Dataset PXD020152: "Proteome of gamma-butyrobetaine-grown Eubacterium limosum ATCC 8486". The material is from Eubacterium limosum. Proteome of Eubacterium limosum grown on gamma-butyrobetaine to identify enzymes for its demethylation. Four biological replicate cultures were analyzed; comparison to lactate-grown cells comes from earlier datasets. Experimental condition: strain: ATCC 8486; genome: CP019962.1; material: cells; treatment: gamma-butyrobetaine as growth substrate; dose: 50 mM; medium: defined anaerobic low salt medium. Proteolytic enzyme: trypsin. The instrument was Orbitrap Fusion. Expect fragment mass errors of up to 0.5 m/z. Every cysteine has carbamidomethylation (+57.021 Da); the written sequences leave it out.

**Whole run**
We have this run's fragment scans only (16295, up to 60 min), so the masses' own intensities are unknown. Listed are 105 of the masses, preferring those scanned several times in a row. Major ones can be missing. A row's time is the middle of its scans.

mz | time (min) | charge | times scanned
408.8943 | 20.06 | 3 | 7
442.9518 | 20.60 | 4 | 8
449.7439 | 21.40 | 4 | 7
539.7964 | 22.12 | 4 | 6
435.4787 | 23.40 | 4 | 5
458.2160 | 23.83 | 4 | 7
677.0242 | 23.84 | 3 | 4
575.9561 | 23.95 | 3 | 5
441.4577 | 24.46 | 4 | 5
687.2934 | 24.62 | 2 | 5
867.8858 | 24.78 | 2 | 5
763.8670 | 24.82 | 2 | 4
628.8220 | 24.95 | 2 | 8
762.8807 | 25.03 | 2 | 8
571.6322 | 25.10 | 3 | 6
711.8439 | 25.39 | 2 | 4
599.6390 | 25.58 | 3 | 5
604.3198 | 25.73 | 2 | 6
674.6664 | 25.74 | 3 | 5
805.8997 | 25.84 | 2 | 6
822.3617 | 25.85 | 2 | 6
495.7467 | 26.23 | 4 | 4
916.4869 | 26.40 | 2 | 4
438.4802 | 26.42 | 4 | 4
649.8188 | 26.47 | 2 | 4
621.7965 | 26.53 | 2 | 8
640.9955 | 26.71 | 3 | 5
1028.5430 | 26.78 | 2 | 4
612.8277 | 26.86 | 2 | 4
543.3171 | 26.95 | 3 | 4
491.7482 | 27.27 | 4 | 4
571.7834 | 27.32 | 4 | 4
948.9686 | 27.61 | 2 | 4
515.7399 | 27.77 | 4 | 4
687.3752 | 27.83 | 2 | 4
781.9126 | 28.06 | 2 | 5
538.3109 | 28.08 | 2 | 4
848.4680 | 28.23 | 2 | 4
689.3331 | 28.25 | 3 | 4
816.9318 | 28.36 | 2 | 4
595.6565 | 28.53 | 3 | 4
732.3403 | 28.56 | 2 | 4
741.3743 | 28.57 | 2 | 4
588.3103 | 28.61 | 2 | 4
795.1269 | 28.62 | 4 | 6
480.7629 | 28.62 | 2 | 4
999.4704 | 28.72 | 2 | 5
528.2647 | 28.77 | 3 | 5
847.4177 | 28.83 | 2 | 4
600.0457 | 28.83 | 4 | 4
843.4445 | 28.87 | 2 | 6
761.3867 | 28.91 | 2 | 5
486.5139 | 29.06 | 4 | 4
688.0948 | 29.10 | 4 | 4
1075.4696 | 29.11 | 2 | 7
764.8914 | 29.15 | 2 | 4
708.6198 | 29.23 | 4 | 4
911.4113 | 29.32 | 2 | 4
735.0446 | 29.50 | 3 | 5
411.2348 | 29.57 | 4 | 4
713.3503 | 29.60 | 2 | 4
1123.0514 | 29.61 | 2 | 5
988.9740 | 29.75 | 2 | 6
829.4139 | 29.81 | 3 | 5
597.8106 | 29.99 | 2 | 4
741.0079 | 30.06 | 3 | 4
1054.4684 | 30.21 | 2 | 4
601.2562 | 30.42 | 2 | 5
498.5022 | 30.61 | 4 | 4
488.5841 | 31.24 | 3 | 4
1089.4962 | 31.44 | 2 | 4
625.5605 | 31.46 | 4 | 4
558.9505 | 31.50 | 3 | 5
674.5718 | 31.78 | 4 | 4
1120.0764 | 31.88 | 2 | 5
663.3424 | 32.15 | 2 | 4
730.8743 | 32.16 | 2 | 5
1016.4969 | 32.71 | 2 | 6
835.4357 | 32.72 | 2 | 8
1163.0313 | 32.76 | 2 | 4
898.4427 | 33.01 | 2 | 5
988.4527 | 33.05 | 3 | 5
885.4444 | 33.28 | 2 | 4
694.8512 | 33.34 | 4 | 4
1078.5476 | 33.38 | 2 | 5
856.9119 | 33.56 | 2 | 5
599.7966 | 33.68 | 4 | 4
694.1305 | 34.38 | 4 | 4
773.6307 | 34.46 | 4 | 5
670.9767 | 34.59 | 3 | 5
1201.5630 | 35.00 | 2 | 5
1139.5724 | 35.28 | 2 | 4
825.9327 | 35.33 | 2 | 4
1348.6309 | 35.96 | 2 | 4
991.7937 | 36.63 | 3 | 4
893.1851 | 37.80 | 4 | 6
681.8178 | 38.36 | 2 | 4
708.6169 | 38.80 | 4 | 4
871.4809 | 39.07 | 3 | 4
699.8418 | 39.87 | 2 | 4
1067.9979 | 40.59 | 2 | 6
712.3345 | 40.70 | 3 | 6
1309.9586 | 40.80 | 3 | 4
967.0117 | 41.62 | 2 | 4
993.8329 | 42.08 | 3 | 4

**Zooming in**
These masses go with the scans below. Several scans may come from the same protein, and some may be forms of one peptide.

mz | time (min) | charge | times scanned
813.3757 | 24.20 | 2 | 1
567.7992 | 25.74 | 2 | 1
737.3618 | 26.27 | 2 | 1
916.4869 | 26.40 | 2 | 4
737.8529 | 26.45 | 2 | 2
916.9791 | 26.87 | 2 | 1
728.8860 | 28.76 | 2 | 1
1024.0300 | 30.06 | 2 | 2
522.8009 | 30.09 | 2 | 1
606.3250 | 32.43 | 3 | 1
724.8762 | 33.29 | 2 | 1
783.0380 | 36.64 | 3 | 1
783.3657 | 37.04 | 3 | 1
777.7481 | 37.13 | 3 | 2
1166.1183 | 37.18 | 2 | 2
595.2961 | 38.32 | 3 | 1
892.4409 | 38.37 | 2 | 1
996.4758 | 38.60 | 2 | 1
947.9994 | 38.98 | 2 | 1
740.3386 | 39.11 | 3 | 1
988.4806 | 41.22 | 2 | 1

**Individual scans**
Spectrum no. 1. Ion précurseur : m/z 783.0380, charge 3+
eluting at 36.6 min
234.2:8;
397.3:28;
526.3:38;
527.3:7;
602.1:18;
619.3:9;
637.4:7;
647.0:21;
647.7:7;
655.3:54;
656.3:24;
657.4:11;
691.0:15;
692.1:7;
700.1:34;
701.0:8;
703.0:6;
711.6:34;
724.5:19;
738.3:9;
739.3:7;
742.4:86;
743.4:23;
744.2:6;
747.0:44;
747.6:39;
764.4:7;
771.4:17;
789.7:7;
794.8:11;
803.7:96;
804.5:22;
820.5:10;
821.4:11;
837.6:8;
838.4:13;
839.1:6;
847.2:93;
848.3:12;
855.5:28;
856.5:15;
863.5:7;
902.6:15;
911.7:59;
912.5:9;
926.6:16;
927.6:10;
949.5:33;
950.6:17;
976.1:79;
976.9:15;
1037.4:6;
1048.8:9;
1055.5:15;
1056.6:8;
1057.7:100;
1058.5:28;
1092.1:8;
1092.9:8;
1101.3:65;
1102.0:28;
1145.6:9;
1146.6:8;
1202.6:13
Best hit: KNDYADLEPVFEALSEEYSK [99%]
Source protein: Hpt domain-containing protein (B2M23_07660, A0AAC9QTJ9)
Interpreted peaks:
234.2  y_2
397.3  y_3
526.3  y_4
655.3  y_5
742.4  y_6
855.5  y_7
926.6  y_8
1055.5  y_9
1202.6  y_10
602.1  y_10^2+
700.1  y_12^2+
764.4  y_13^2+
821.4  y_14^2+
820.5  b_7
949.5  b_8
1145.6  b_10
647.0  b_11^2+
711.6  b_12^2+
747.0  b_13^2+
803.7  b_14^2+
847.2  b_15^2+
911.7  b_16^2+
976.1  b_17^2+
1057.7  b_18^2+
1101.3  b_19^2+
637.4  y_5-H2O
1037.4  y_9-H2O
691.0  y_12-H2O^2+
902.6  b_16-H2O^2+
1092.1  b_19-H2O^2+
527.3  y_4 iso1
656.3  y_5 iso1
743.4  y_6 iso1
856.5  y_7 iso1
927.6  y_8 iso1
950.6  b_8 iso1
1056.6  y_9 iso1

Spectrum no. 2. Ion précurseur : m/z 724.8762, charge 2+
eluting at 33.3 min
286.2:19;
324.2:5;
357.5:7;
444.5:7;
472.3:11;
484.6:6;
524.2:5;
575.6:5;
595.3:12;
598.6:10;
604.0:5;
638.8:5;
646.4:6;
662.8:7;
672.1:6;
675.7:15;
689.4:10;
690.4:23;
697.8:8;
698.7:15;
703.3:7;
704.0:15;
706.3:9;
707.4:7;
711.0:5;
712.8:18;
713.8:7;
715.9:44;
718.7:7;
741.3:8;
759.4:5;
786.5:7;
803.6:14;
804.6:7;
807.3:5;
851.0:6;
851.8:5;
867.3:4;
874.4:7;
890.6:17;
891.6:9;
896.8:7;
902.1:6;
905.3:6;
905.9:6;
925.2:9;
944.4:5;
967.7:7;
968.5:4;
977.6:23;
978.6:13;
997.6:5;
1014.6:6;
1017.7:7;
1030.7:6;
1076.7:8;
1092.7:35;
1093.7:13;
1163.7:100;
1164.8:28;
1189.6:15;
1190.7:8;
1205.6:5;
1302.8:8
Best hit: VWADSSLDMAIIK [99%]
Source protein: Peptidase S1 (B2M23_03955, A0AAC9QSH8)
Interpreted peaks:
444.5  y_4
690.4  y_6
803.6  y_7
890.6  y_8
977.6  y_9
1092.7  y_10
1163.7  y_11
675.7  y_12^2+
286.2  b_2
472.3  b_4
646.4  b_6
759.4  b_7
874.4  b_8
1189.6  b_11
1302.8  b_12
786.5  y_7-NH3
715.9  parent-H2O^2+
804.6  y_7 iso1
891.6  y_8 iso1
978.6  y_9 iso1
1093.7  y_10 iso1
1164.8  y_11 iso1
1190.7  b_11 iso1

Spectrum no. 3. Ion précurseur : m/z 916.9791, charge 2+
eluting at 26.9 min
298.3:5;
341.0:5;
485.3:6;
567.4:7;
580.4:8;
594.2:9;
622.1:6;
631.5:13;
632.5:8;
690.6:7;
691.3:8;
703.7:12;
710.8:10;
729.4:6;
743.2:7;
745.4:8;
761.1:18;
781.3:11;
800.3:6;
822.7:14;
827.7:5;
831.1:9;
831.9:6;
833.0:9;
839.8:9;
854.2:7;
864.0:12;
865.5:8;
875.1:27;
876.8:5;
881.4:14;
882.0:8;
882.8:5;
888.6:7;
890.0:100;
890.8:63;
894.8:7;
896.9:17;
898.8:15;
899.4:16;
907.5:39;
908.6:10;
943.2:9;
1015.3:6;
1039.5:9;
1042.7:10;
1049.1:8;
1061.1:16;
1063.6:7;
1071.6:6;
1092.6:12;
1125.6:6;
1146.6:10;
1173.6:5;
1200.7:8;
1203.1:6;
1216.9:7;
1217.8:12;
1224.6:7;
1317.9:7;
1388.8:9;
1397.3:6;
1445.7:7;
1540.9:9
Best hit: GIYVASVQAGGGAAN[Deamidated]AGIQK [80%]; else GIYVASVQ[Deamidated]AGGGAANAGIQK [5%]
The peaks do not settle the modification site.
Source protein: Peptidase S1 (B2M23_03955, A0AAC9QSH8)
Interpreted peaks (first sequence):
631.5  y_6
622.1  y_14^2+
888.6  y_19^2+
690.6  b_7
1317.9  b_15
1388.8  b_16
1445.7  b_17
1125.6  y_13-H2O
1224.6  y_14-H2O
800.3  b_8-H2O
1042.7  b_12-H2O
1540.9  b_18-H2O
907.5  parent-H2O^2+

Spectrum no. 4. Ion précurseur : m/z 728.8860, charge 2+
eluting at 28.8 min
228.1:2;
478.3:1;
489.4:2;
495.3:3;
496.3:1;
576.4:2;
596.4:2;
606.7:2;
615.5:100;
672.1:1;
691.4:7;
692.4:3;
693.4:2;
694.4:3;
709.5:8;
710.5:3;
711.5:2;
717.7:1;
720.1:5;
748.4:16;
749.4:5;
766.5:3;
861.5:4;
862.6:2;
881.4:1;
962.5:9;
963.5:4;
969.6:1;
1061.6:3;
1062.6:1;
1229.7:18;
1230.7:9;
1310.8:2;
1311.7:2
Best hit: NLPAVTLGDSDNLK [99%]
Source protein: Peptidase S1 (B2M23_03955, A0AAC9QSH8)
Interpreted peaks:
576.4  y_5
748.4  y_7
861.5  y_8
962.5  y_9
1061.6  y_10
1229.7  y_12
615.5  y_12^2+
228.1  b_2
495.3  b_5
596.4  b_6
709.5  b_7
766.5  b_8
881.4  b_9
1310.8  b_13
478.3  b_5-NH3
720.1  parent-H2O^2+
496.3  b_5 iso1
710.5  b_7 iso1
862.6  y_8 iso1
963.5  y_9 iso1
1062.6  y_10 iso1
1230.7  y_12 iso1
1311.7  b_13 iso1

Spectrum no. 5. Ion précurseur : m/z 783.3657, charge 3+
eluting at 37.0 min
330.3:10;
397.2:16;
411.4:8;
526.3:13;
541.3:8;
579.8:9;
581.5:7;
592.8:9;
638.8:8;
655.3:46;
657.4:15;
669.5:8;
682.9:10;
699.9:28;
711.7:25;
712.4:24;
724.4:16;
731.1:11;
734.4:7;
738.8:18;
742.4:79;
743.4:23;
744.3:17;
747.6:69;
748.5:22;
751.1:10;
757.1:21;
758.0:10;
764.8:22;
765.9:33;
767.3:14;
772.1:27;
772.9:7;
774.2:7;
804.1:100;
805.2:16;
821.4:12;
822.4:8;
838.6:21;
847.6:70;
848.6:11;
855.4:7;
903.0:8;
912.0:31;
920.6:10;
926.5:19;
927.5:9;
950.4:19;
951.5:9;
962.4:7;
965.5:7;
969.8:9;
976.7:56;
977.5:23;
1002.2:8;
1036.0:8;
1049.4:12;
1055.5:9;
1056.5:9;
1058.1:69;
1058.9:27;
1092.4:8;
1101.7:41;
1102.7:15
Against scan 1, the neutral mass is about 0.98 Da heavier. The peaks in common include that scan's y_4, y_5, y_6, y_7, y_8, y_9, y_12^2+ and y_13^2+.
Best hit: KN[Deamidated]DYADLEPVFEALSEEYSK [85%]
Source protein: Hpt domain-containing protein (B2M23_07660, A0AAC9QTJ9)
Interpreted peaks:
397.2  y_3
526.3  y_4
655.3  y_5
742.4  y_6
855.4  y_7
926.5  y_8
1055.5  y_9
699.9  y_12^2+
764.8  y_13^2+
821.4  b_7
411.4  b_7^2+
950.4  b_8
747.6  b_13^2+
804.1  b_14^2+
847.6  b_15^2+
912.0  b_16^2+
976.7  b_17^2+
1058.1  b_18^2+
1101.7  b_19^2+
724.4  y_6-H2O
903.0  b_16-H2O^2+
743.4  y_6 iso1
822.4  b_7 iso1
927.5  y_8 iso1
951.5  b_8 iso1

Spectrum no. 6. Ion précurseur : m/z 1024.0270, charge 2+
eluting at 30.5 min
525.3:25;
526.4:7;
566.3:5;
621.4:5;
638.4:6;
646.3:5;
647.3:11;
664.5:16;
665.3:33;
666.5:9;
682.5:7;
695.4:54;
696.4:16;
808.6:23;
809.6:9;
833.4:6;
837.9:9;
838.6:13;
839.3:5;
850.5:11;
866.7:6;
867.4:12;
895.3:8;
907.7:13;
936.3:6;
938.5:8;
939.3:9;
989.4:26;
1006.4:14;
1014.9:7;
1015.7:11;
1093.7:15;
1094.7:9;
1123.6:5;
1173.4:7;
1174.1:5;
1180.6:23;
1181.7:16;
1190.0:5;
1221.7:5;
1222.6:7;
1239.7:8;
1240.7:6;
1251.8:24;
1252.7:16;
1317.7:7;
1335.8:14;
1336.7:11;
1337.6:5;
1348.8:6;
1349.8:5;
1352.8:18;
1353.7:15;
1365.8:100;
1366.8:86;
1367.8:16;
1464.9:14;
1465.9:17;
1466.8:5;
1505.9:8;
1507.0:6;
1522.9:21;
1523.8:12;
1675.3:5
Best hit: GNSGGPLVNASGEVIGINTYK [99%]
Source protein: Peptidase S1 (B2M23_03955, A0AAC9QSH8)
Interpreted peaks:
525.3  y_4
638.4  y_5
695.4  y_6
808.6  y_7
907.7  y_8
1093.7  y_10
1180.6  y_11
1251.8  y_12
1365.8  y_13
1464.9  y_14
837.9  y_16^2+
866.7  y_17^2+
895.3  y_18^2+
938.5  y_19^2+
682.5  b_8
867.4  b_10
1239.7  b_14
1352.8  b_15
1522.9  b_17
621.4  y_5-NH3
1348.8  y_13-NH3
566.3  b_7-NH3
664.5  b_8-H2O
665.3  b_8-NH3
850.5  b_10-NH3
1123.6  b_13-NH3
1221.7  b_14-H2O
1222.6  b_14-NH3
1335.8  b_15-NH3
1505.9  b_17-NH3
526.4  y_4 iso1
666.5  b_8-NH3 iso1
696.4  y_6 iso1
809.6  y_7 iso1
1094.7  y_10 iso1
1181.7  y_11 iso1
1240.7  b_14 iso1
1252.7  y_12 iso1
1336.7  b_15-NH3 iso1
1349.8  y_13-NH3 iso1
1353.7  b_15 iso1
1366.8  y_13 iso1
1507.0  b_17-NH3 iso1
1523.8  b_17 iso1

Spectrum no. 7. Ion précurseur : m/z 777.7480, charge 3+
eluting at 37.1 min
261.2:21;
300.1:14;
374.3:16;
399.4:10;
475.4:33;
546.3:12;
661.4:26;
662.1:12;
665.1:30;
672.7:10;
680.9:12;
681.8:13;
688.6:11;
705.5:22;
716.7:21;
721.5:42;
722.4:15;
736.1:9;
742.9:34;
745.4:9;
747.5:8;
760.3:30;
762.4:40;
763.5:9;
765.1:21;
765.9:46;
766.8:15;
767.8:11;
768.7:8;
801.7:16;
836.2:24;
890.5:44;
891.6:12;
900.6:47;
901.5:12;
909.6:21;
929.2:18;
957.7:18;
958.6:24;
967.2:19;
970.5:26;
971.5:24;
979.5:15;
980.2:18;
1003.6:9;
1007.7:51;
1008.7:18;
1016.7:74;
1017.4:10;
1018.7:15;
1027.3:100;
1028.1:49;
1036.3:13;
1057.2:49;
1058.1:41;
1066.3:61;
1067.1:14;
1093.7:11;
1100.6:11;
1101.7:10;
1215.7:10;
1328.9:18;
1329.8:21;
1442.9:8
Best hit: SLVVDSSLVAEDLIQTDATINK [99%]
Source protein: Peptidase S1 (B2M23_03955, A0AAC9QSH8)
Interpreted peaks:
261.2  y_2
374.3  y_3
475.4  y_4
546.3  y_5
661.4  y_6
762.4  y_7
890.5  y_8
1003.6  y_9
680.9  y_12^2+
716.7  y_13^2+
765.9  y_14^2+
909.6  y_17^2+
967.2  y_18^2+
1016.7  y_19^2+
1066.3  y_20^2+
300.1  b_3
399.4  b_4
900.6  b_9
1100.6  b_11
1215.7  b_12
1328.9  b_13
665.1  b_13^2+
721.5  b_14^2+
836.2  b_16^2+
929.2  b_18^2+
979.5  b_19^2+
1036.3  b_20^2+
745.4  y_7-NH3
1007.7  y_19-H2O^2+
1057.2  y_20-H2O^2+
970.5  b_19-H2O^2+
1027.3  b_20-H2O^2+
763.5  y_7 iso1
891.6  y_8 iso1
901.5  b_9 iso1
1101.7  b_11 iso1

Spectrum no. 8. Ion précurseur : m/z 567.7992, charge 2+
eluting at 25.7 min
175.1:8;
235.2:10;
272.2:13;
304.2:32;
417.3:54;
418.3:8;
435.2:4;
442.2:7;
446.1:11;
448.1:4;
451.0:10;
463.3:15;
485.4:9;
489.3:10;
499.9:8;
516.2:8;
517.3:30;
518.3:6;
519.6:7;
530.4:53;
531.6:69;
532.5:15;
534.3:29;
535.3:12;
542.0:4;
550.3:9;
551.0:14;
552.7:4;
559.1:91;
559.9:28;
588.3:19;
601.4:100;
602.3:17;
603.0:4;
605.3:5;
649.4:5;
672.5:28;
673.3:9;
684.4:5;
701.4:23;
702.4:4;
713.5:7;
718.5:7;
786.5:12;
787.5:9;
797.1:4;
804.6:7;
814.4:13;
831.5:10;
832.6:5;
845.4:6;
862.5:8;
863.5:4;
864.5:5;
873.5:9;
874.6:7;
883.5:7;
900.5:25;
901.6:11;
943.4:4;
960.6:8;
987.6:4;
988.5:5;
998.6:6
Best hit: FSNNAALLER [99%]
Source protein: Hpt domain-containing protein (B2M23_07660, A0AAC9QTJ9)
Interpreted peaks:
175.1  y_1
304.2  y_2
417.3  y_3
530.4  y_4
601.4  y_5
672.5  y_6
786.5  y_7
900.5  y_8
451.0  y_8^2+
987.6  y_9
235.2  b_2
463.3  b_4
534.3  b_5
605.3  b_6
718.5  b_7
831.5  b_8
960.6  b_9
883.5  y_8-NH3
485.4  y_9-H2O^2+
446.1  b_4-NH3
516.2  b_5-H2O
517.3  b_5-NH3
588.3  b_6-NH3
701.4  b_7-NH3
814.4  b_8-NH3
943.4  b_9-NH3
435.2  a_4
559.1  parent-H2O^2+
418.3  y_3 iso1
518.3  b_5-NH3 iso1
535.3  b_5 iso1
602.3  y_5 iso1
673.3  y_6 iso1
702.4  b_7-NH3 iso1
832.6  b_8 iso1
901.6  y_8 iso1

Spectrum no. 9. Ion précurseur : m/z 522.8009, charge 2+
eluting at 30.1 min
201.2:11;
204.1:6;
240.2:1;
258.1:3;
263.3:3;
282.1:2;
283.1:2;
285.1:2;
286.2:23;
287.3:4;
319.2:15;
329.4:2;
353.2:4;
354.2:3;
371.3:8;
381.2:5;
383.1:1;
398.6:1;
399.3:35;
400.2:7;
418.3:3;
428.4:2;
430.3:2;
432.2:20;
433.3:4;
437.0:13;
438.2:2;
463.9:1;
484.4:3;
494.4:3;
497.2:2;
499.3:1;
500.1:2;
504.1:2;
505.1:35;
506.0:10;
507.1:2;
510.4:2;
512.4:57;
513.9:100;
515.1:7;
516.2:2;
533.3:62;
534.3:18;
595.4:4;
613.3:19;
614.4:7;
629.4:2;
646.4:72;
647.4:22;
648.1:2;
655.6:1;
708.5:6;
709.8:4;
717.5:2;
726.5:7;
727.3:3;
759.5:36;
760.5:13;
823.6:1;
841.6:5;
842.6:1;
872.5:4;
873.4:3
Best hit: GDILLTIDGK [99%]
Source protein: Peptidase S1 (B2M23_03955, A0AAC9QSH8)
Interpreted peaks:
204.1  y_2
319.2  y_3
432.2  y_4
533.3  y_5
646.4  y_6
759.5  y_7
872.5  y_8
437.0  y_8^2+
286.2  b_3
399.3  b_4
512.4  b_5
613.3  b_6
726.5  b_7
841.6  b_8
381.2  b_4-H2O
595.4  b_6-H2O
708.5  b_7-H2O
258.1  a_3
371.3  a_4 or y_7-H2O^2+
513.9  parent-H2O^2+
400.2  b_4 iso1
433.3  y_4 iso1
534.3  y_5 iso1
614.4  b_6 iso1
647.4  y_6 iso1
727.3  b_7 iso1
760.5  y_7 iso1
842.6  b_8 iso1
873.4  y_8 iso1

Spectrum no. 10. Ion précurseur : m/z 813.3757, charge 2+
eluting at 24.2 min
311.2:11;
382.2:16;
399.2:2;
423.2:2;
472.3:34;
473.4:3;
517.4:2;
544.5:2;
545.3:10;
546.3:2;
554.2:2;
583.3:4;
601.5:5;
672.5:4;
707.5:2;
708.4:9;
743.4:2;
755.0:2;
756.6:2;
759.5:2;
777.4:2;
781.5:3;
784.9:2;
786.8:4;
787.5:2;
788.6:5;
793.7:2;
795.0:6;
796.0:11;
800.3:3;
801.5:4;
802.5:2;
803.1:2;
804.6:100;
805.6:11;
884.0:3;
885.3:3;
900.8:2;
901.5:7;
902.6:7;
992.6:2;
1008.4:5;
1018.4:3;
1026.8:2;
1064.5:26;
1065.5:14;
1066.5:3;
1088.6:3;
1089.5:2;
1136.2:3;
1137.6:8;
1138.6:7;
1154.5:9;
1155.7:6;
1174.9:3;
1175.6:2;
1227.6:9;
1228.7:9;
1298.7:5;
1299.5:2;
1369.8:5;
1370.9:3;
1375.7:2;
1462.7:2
Best hit: QQAAYYNDAEPIDK [99%]
Source protein: Peptidase S1 (B2M23_03955, A0AAC9QSH8)
Interpreted peaks:
472.3  y_4
601.5  y_5
672.5  y_6
787.5  y_7
901.5  y_8
1064.5  y_9
1227.6  y_10
1298.7  y_11
1369.8  y_12
399.2  b_4
1154.5  b_10
583.3  y_5-H2O
311.2  b_3-NH3
382.2  b_4-NH3
545.3  b_5-NH3
708.4  b_6-NH3
1008.4  b_9-NH3
1137.6  b_10-NH3
804.6  parent-H2O^2+
473.4  y_4 iso1
546.3  b_5-NH3 iso1
1065.5  y_9 iso1
1138.6  b_10-NH3 iso1
1155.7  b_10 iso1
1228.7  y_10 iso1
1370.9  y_12 iso1

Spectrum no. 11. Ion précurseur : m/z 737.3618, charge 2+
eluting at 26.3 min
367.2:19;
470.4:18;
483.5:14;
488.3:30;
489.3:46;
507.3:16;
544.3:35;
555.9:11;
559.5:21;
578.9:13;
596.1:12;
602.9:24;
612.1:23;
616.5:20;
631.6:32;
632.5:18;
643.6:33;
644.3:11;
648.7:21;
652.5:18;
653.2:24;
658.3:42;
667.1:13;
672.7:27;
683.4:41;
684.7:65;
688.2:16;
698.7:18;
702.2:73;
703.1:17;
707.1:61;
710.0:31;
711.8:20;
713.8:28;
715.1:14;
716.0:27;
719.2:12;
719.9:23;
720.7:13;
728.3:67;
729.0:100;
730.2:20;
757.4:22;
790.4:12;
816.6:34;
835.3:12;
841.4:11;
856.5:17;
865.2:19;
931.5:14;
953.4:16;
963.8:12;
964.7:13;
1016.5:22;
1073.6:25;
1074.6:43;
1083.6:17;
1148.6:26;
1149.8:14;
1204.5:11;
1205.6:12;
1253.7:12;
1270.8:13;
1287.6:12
Best hit: VAVMGCVVNGPGEGK [99%]
Source protein: 4-hydroxy-3-methylbut-2-en-1-yl diphosphate synthase (flavodoxin) (ispG, A0AAC9QVH3)
Interpreted peaks:
544.3  y_6
658.3  y_7
757.4  y_8
856.5  y_9
1016.5  y_10
1073.6  y_11
1204.5  y_12
602.9  y_12^2+
652.5  y_13^2+
1270.8  b_13
728.3  parent-H2O^2+

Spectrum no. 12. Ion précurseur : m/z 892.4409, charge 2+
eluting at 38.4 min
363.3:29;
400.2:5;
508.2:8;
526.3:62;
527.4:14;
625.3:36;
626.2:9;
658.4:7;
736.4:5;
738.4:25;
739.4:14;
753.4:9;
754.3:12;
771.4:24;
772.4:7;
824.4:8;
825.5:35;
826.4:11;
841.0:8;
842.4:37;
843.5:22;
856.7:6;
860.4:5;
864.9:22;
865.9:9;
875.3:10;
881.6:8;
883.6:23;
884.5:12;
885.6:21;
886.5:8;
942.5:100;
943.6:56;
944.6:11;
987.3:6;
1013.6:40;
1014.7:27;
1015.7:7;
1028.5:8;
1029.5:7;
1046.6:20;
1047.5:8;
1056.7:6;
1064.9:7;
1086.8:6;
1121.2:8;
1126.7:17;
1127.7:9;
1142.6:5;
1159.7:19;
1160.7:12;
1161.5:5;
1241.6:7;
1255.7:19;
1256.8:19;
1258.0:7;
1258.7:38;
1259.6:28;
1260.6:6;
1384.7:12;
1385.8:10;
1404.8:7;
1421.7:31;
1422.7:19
Best hit: GDNLEELAGFLVYSEK [99%]
Source protein: ATPase (B2M23_18755, A0AAC9QXC1)
Interpreted peaks:
363.3  y_3
526.3  y_4
625.3  y_5
738.4  y_6
885.6  y_7
942.5  y_8
1013.6  y_9
1126.7  y_10
1255.7  y_11
1384.7  y_12
400.2  b_4
658.4  b_6
771.4  b_7
842.4  b_8
1046.6  b_10
1159.7  b_11
1258.7  b_12
1421.7  b_13
508.2  y_4-H2O
753.4  b_7-H2O
754.3  b_7-NH3
824.4  b_8-H2O
881.6  b_9-H2O
1028.5  b_10-H2O
1142.6  b_11-NH3
1241.6  b_12-NH3
1404.8  b_13-NH3
883.6  parent-H2O^2+
527.4  y_4 iso1
626.2  y_5 iso1
739.4  y_6 iso1
772.4  b_7 iso1
843.5  b_8 iso1
886.5  y_7 iso1
943.6  y_8 iso1
1014.7  y_9 iso1
1047.5  b_10 iso1
1127.7  y_10 iso1
1160.7  b_11 iso1
1259.6  b_12 iso1
1385.8  y_12 iso1
1422.7  b_13 iso1

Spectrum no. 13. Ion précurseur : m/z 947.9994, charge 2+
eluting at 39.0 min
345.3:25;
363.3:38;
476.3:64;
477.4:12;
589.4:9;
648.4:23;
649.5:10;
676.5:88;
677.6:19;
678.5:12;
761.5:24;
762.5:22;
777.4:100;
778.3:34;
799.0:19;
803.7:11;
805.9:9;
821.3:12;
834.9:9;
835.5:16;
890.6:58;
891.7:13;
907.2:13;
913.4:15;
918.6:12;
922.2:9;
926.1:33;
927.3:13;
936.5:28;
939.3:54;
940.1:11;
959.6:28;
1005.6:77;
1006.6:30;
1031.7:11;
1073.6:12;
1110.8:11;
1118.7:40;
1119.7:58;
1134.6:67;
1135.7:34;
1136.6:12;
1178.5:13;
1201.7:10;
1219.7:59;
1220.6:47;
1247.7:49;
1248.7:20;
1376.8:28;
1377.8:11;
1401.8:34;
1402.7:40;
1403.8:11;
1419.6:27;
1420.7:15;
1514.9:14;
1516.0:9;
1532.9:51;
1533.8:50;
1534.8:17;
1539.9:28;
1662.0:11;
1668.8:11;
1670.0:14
Best hit: LIEYEIEDITSIIESK [99%]
Source protein: ATPase (B2M23_18755, A0AAC9QXC1)
Interpreted peaks:
363.3  y_3
476.3  y_4
589.4  y_5
676.5  y_6
777.4  y_7
890.6  y_8
1005.6  y_9
1134.6  y_10
1247.7  y_11
1376.8  y_12
1539.9  y_13
1668.8  y_14
834.9  y_14^2+
648.4  b_5
761.5  b_6
1118.7  b_9
1219.7  b_10
1532.9  b_13
1662.0  b_14
345.3  y_3-H2O
1201.7  b_10-H2O
1401.8  b_12-H2O
1514.9  b_13-H2O
939.3  parent-H2O^2+
477.4  y_4 iso1
649.5  b_5 iso1
677.6  y_6 iso1
778.3  y_7 iso1
1006.6  y_9 iso1
1135.7  y_10 iso1
1220.6  b_10 iso1
1248.7  y_11 iso1
1377.8  y_12 iso1
1516.0  b_13-H2O iso1
1533.8  b_13 iso1
1670.0  y_14 iso1

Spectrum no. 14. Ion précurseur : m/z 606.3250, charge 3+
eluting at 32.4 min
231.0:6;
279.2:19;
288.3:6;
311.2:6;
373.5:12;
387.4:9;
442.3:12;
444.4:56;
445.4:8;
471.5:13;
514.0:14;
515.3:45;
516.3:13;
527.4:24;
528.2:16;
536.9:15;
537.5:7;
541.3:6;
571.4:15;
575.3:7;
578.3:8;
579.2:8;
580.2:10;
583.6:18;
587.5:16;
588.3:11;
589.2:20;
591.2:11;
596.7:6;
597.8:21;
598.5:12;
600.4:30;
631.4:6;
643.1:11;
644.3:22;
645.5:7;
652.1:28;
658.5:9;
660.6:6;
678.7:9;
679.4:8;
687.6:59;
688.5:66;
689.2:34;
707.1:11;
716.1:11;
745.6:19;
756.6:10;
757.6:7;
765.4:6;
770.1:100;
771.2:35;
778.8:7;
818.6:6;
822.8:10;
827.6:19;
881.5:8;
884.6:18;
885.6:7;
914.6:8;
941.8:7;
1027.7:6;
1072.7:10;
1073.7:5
Best hit: YDYPLHLGITEAGVLR [99%]
Source protein: 4-hydroxy-3-methylbut-2-en-1-yl diphosphate synthase (flavodoxin) (ispG, A0AAC9QVH3)
Interpreted peaks:
288.3  y_2
387.4  y_3
444.4  y_4
515.3  y_5
644.3  y_6
745.6  y_7
373.5  y_7^2+
583.6  y_11^2+
688.5  y_13^2+
770.1  y_14^2+
514.0  y_14^3+
827.6  y_15^2+
279.2  b_2
442.3  b_3
1072.7  b_9
536.9  b_9^2+
587.5  b_10^2+
687.6  b_12^2+
716.1  b_13^2+
765.4  b_14^2+
818.6  y_15-H2O^2+
471.5  b_8-H2O^2+
578.3  b_10-H2O^2+
643.1  b_11-H2O^2+
707.1  b_13-H2O^2+
756.6  b_14-H2O^2+
652.1  b_11^2+ or b_5
600.4  parent-H2O^3+
445.4  y_4 iso1
516.3  y_5 iso1
645.5  y_6 iso1
1073.7  b_9 iso1

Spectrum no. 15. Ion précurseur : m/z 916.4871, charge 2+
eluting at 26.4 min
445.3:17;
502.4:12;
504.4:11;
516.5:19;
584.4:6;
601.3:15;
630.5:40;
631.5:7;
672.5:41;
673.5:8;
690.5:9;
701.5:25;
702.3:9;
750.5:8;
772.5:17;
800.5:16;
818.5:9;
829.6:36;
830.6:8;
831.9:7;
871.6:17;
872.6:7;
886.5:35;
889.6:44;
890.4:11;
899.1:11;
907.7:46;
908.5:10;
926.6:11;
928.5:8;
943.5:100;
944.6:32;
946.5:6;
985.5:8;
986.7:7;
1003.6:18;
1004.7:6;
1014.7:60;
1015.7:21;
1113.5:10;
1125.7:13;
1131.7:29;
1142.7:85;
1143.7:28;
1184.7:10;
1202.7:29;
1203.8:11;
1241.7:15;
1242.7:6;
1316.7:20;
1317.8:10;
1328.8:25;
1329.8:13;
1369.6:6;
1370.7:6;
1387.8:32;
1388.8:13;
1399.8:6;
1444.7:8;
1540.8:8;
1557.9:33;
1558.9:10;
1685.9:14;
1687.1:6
Best hit: GIYVASVQAGGGAANAGIQK [99%]
Source protein: Peptidase S1 (B2M23_03955, A0AAC9QSH8)
Interpreted peaks:
445.3  y_4
516.5  y_5
630.5  y_6
701.5  y_7
772.5  y_8
829.6  y_9
886.5  y_10
943.5  y_11
1014.7  y_12
1142.7  y_13
1241.7  y_14
1328.8  y_15
1399.8  y_16
504.4  b_5
690.5  b_7
818.5  b_8
889.6  b_9
946.5  b_10
1003.6  b_11
1131.7  b_13
1202.7  b_14
1316.7  b_15
1387.8  b_16
1444.7  b_17
1557.9  b_18
1685.9  b_19
926.6  y_11-NH3
1125.7  y_13-NH3
672.5  b_7-H2O
800.5  b_8-H2O
871.6  b_9-H2O
928.5  b_10-H2O
985.5  b_11-H2O
1184.7  b_14-H2O
1540.8  b_18-NH3
907.7  parent-H2O^2+
631.5  y_6 iso1
673.5  b_7-H2O iso1
702.3  y_7 iso1
830.6  y_9 iso1
890.4  b_9 iso1
944.6  y_11 iso1
1004.7  b_11 iso1
1015.7  y_12 iso1
1143.7  y_13 iso1
1203.8  b_14 iso1
1242.7  y_14 iso1
1317.8  b_15 iso1
1329.8  y_15 iso1
1388.8  b_16 iso1
1558.9  b_18 iso1
1687.1  b_19 iso1

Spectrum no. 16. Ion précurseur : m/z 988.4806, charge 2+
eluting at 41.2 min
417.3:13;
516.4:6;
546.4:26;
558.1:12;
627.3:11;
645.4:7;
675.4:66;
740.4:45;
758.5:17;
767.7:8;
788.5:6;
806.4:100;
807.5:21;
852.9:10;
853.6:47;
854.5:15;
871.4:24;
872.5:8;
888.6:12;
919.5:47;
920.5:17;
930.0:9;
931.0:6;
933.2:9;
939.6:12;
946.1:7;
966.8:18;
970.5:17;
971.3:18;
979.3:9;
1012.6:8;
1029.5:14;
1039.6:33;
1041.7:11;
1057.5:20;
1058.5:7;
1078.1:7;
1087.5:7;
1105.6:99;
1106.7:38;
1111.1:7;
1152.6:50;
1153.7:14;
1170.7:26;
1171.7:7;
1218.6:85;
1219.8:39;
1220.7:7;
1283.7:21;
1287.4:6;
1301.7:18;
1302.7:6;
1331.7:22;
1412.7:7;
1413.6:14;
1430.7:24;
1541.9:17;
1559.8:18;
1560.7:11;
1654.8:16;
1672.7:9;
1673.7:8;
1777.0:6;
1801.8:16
Best hit: TVAEDEIIDALMEEIER [99%]
Source protein: 4-hydroxy-3-methylbut-2-en-1-yl diphosphate synthase (flavodoxin) (ispG, A0AAC9QVH3)
Interpreted peaks:
417.3  y_3
546.4  y_4
675.4  y_5
806.4  y_6
919.5  y_7
1105.6  y_9
1218.6  y_10
1331.7  y_11
852.9  y_14^2+
888.6  y_15^2+
516.4  b_5
645.4  b_6
758.5  b_7
871.4  b_8
1057.5  b_10
1170.7  b_11
1301.7  b_12
1430.7  b_13
1559.8  b_14
1672.7  b_15
1801.8  b_16
1087.5  y_9-H2O
627.3  b_6-H2O
740.4  b_7-H2O
1039.6  b_10-H2O
1152.6  b_11-H2O
1283.7  b_12-H2O
1412.7  b_13-H2O
1654.8  b_15-H2O
979.3  parent-H2O^2+
807.5  y_6 iso1
872.5  b_8 iso1
920.5  y_7 iso1
1058.5  b_10 iso1
1106.7  y_9 iso1
1153.7  b_11-H2O iso1
1171.7  b_11 iso1
1219.8  y_10 iso1
1302.7  b_12 iso1
1560.7  b_14 iso1
1673.7  b_15 iso1

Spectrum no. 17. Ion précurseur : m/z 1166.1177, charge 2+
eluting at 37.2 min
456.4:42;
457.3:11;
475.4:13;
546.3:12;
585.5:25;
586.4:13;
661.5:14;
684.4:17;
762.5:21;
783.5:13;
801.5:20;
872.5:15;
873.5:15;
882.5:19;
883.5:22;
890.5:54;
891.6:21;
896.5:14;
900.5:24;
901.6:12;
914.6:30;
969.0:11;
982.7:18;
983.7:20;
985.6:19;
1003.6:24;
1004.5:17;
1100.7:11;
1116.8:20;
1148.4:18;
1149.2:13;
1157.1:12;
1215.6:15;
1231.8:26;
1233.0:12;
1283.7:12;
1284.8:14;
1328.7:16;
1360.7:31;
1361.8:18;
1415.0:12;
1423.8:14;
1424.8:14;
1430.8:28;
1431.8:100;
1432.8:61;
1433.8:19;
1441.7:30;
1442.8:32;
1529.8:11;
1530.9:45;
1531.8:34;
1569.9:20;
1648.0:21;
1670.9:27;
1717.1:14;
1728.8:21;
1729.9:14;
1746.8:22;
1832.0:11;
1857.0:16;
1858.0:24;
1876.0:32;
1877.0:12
The same neutral mass as scan 7, in a different charge state and at about the same time. Shared peaks include scan 7's b_12, b_13, y_4, y_5, y_6, y_7, y_8 and y_9.
Best hit: SLVVDSSLVAEDLIQTDATINK [99%]
Source protein: Peptidase S1 (B2M23_03955, A0AAC9QSH8)
Interpreted peaks:
475.4  y_4
546.3  y_5
661.5  y_6
762.5  y_7
890.5  y_8
1003.6  y_9
1116.8  y_10
1231.8  y_11
1360.7  y_12
1431.8  y_13
1530.9  y_14
801.5  b_8
900.5  b_9
1100.7  b_11
1215.6  b_12
1328.7  b_13
1441.7  b_14
1569.9  b_15
1670.9  b_16
1857.0  b_18
873.5  y_8-NH3
985.6  y_9-H2O
783.5  b_8-H2O
882.5  b_9-H2O
1423.8  b_14-H2O
872.5  y_8-H2O or a_9
1157.1  parent-H2O^2+
891.6  y_8 iso1
901.6  b_9 iso1
1004.5  y_9 iso1
1361.8  y_12 iso1
1424.8  b_14-H2O iso1
1432.8  y_13 iso1
1442.8  b_14 iso1
1531.8  y_14 iso1

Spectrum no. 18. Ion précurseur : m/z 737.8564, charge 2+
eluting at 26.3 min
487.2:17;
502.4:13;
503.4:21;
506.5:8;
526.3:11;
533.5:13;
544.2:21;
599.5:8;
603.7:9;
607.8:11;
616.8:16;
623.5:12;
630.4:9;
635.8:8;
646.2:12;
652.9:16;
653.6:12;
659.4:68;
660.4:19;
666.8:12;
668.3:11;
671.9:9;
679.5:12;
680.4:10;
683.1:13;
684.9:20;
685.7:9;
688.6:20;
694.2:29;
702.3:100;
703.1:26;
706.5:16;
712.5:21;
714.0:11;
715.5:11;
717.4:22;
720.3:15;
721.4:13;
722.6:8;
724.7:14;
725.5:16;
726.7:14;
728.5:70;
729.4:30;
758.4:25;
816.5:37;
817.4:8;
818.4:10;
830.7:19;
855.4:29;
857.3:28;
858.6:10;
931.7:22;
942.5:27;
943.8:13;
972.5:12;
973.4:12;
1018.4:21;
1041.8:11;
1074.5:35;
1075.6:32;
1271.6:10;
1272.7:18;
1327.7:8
Best hit: VAVMGCVVN[Deamidated]GPGEGK [99%]
Source protein: 4-hydroxy-3-methylbut-2-en-1-yl diphosphate synthase (flavodoxin) (ispG, A0AAC9QVH3)
Interpreted peaks:
487.2  y_5
544.2  y_6
659.4  y_7
758.4  y_8
1074.5  y_11
652.9  y_13^2+
688.6  y_14^2+
717.4  b_7
816.5  b_8
1271.6  b_13
526.3  y_6-H2O
728.5  parent-H2O^2+
660.4  y_7 iso1
817.4  b_8 iso1

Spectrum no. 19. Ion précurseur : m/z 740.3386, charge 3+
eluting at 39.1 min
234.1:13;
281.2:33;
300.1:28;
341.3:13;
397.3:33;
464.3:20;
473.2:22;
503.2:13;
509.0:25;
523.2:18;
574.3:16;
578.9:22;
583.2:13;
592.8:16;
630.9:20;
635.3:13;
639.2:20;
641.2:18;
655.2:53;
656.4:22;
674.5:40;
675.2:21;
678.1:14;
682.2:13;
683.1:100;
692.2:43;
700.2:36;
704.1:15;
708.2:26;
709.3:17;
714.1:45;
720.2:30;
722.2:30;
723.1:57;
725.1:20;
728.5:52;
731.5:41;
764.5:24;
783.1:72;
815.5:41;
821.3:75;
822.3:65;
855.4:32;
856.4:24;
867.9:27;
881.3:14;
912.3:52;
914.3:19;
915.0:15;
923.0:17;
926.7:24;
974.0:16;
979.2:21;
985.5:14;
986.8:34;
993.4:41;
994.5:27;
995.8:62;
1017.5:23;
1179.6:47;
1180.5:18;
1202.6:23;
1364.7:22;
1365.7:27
Compared with scan 1, this peptide measures about 128.10 Da lighter. Shared peaks include that scan's y_2, y_3, y_5, y_7, y_10, y_12^2+ and y_13^2+. Moved by the same mass, divided by the ion's charge: that scan's b_7 to 692.2 (b_6 here), b_10 to 1017.5 (b_9 here), b_11^2+ to 583.2 (b_10^2+ here), b_13^2+ to 683.1 (b_12^2+ here), b_15^2+ to 783.1 (b_14^2+ here).
Best hit: NDYADLEPVFEALSEEYSK [99%]
Source protein: Hpt domain-containing protein (B2M23_07660, A0AAC9QTJ9)
Interpreted peaks:
234.1  y_2
397.3  y_3
655.2  y_5
855.4  y_7
1202.6  y_10
700.2  y_12^2+
764.5  y_13^2+
914.3  y_16^2+
995.8  y_17^2+
464.3  b_4
692.2  b_6
1017.5  b_9
583.2  b_10^2+
1364.7  b_12
683.1  b_12^2+
783.1  b_14^2+
912.3  b_16^2+
993.4  b_17^2+
592.8  y_10-H2O^2+
675.2  b_6-NH3
821.3  b_7 or y_14^2+
656.4  y_5 iso1

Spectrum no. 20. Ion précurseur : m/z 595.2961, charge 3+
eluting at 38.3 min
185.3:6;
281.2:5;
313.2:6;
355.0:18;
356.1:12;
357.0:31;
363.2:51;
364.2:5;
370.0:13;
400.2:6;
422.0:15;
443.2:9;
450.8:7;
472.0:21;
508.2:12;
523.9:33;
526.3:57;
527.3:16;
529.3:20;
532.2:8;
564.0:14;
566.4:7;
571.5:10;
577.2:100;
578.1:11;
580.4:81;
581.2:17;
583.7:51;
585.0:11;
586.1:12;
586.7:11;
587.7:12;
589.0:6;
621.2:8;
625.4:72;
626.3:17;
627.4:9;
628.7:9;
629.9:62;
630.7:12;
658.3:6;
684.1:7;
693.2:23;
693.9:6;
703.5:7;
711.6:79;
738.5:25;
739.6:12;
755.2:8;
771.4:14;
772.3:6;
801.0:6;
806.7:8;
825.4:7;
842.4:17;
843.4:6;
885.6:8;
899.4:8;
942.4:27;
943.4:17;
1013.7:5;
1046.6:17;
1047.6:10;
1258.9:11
The same neutral mass as scan 12, in a different charge state and at about the same time. The peaks in common include that scan's b_10, y_3, y_4, y_5, y_6, y_7, y_8 and y_9.
Best hit: GDNLEELAGFLVYSEK [99%]
Source protein: ATPase (B2M23_18755, A0AAC9QXC1)
Interpreted peaks:
363.2  y_3
526.3  y_4
625.4  y_5
313.2  y_5^2+
738.5  y_6
370.0  y_6^2+
885.6  y_7
942.4  y_8
472.0  y_8^2+
1013.7  y_9
564.0  y_10^2+
628.7  y_11^2+
693.2  y_12^2+
806.7  y_14^2+
400.2  b_4
529.3  b_5
658.3  b_6
771.4  b_7
842.4  b_8
422.0  b_8^2+
899.4  b_9
1046.6  b_10
523.9  b_10^2+
580.4  b_11^2+
629.9  b_12^2+
711.6  b_13^2+
508.2  y_4-H2O
684.1  y_12-H2O^2+
825.4  b_8-NH3
571.5  b_11-H2O^2+
364.2  y_3 iso1
527.3  y_4 iso1
626.3  y_5 iso1
739.6  y_6 iso1
772.3  b_7 iso1
843.4  b_8 iso1
943.4  y_8 iso1
1047.6  b_10 iso1

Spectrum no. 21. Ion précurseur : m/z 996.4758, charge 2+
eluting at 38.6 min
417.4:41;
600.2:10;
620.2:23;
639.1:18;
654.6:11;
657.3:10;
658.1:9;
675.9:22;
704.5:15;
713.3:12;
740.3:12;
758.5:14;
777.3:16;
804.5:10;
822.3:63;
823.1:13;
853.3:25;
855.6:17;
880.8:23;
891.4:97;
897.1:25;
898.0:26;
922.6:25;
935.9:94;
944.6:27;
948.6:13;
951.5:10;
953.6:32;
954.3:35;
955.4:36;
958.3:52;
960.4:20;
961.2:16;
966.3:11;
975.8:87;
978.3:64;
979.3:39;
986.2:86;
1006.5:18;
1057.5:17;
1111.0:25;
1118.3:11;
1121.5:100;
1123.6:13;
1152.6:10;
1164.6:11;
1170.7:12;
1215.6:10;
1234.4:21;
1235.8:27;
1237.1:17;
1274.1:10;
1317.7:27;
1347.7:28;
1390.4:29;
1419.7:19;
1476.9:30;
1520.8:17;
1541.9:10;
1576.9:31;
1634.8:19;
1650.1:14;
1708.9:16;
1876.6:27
Compared with scan 16, the neutral mass is about 15.99 Da heavier. Shared peaks include scan 16's b_7, b_10, b_11 and y_3. Moved by the same mass: that scan's b_12 to 1317.7, y_6 to 822.3, y_9 to 1121.5, y_10 to 1234.4, y_11 to 1347.7.
Best hit: TVAEDEIIDALM[Oxidation]EEIER [99%]
Source protein: 4-hydroxy-3-methylbut-2-en-1-yl diphosphate synthase (flavodoxin) (ispG, A0AAC9QVH3)
Interpreted peaks:
417.4  y_3
822.3  y_6
1006.5  y_8
1121.5  y_9
1234.4  y_10
1347.7  y_11
1476.9  y_12
758.5  b_7
1057.5  b_10
1170.7  b_11
1317.7  b_12
657.3  y_5-H2O
804.5  y_6-H2O
740.3  b_7-H2O
1152.6  b_11-H2O

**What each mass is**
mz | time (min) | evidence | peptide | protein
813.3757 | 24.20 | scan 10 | QQAAYYNDAEPIDK | Peptidase S1 (A0AAC9QSH8)
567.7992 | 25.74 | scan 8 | FSNNAALLER | Hpt domain-containing protein (A0AAC9QTJ9)
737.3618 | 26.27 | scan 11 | VAVMGCVVNGPGEGK | ispG
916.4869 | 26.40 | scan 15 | GIYVASVQAGGGAANAGIQK | Peptidase S1 (A0AAC9QSH8)
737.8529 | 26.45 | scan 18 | VAVMGCVVN[Deamidated]GPGEGK | ispG
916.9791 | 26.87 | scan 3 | GIYVASVQAGGGAAN[Deamidated]AGIQK (site uncertain) | Peptidase S1 (A0AAC9QSH8)
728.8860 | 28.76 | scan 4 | NLPAVTLGDSDNLK | Peptidase S1 (A0AAC9QSH8)
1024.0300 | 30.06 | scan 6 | GNSGGPLVNASGEVIGINTYK | Peptidase S1 (A0AAC9QSH8)
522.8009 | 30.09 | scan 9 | GDILLTIDGK | Peptidase S1 (A0AAC9QSH8)
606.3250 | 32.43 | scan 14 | YDYPLHLGITEAGVLR | ispG
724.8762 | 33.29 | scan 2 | VWADSSLDMAIIK | Peptidase S1 (A0AAC9QSH8)
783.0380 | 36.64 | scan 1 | KNDYADLEPVFEALSEEYSK | Hpt domain-containing protein (A0AAC9QTJ9)
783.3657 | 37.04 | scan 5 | KN[Deamidated]DYADLEPVFEALSEEYSK | Hpt domain-containing protein (A0AAC9QTJ9)
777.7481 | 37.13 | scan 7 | SLVVDSSLVAEDLIQTDATINK | Peptidase S1 (A0AAC9QSH8)
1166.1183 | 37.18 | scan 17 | SLVVDSSLVAEDLIQTDATINK | Peptidase S1 (A0AAC9QSH8)
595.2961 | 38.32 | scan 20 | GDNLEELAGFLVYSEK | ATPase (A0AAC9QXC1)
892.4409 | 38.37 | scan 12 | GDNLEELAGFLVYSEK | ATPase (A0AAC9QXC1)
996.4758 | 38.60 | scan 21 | TVAEDEIIDALM[Oxidation]EEIER | ispG
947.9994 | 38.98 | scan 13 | LIEYEIEDITSIIESK | ATPase (A0AAC9QXC1)
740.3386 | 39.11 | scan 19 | NDYADLEPVFEALSEEYSK | Hpt domain-containing protein (A0AAC9QTJ9)
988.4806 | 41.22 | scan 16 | TVAEDEIIDALMEEIER | ispG

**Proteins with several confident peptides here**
- Scans 1, 5, 8 and 19: 3 peptides of Hpt domain-containing protein (B2M23_07660, A0AAC9QTJ9). These scans cover residues 21-30 and 88-107 of its 116 residues.
- Scans 2, 3, 4, 6, 7, 9, 10, 15 and 17: 7 peptides of Peptidase S1 (B2M23_03955, A0AAC9QSH8). These scans cover residues 140-152, 157-170, 201-243 and 285-328 of its 370 residues.
- Scans 11, 14, 16, 18 and 21: 3 peptides of 4-hydroxy-3-methylbut-2-en-1-yl diphosphate synthase (flavodoxin) (ispG, A0AAC9QVH3). These scans cover residues 195-210, 299-313 and 337-353 of its 354 residues.
- Scans 12, 13 and 20: 2 peptides of ATPase (B2M23_18755, A0AAC9QXC1). These scans cover residues 114-129 and 316-331 of its 349 residues.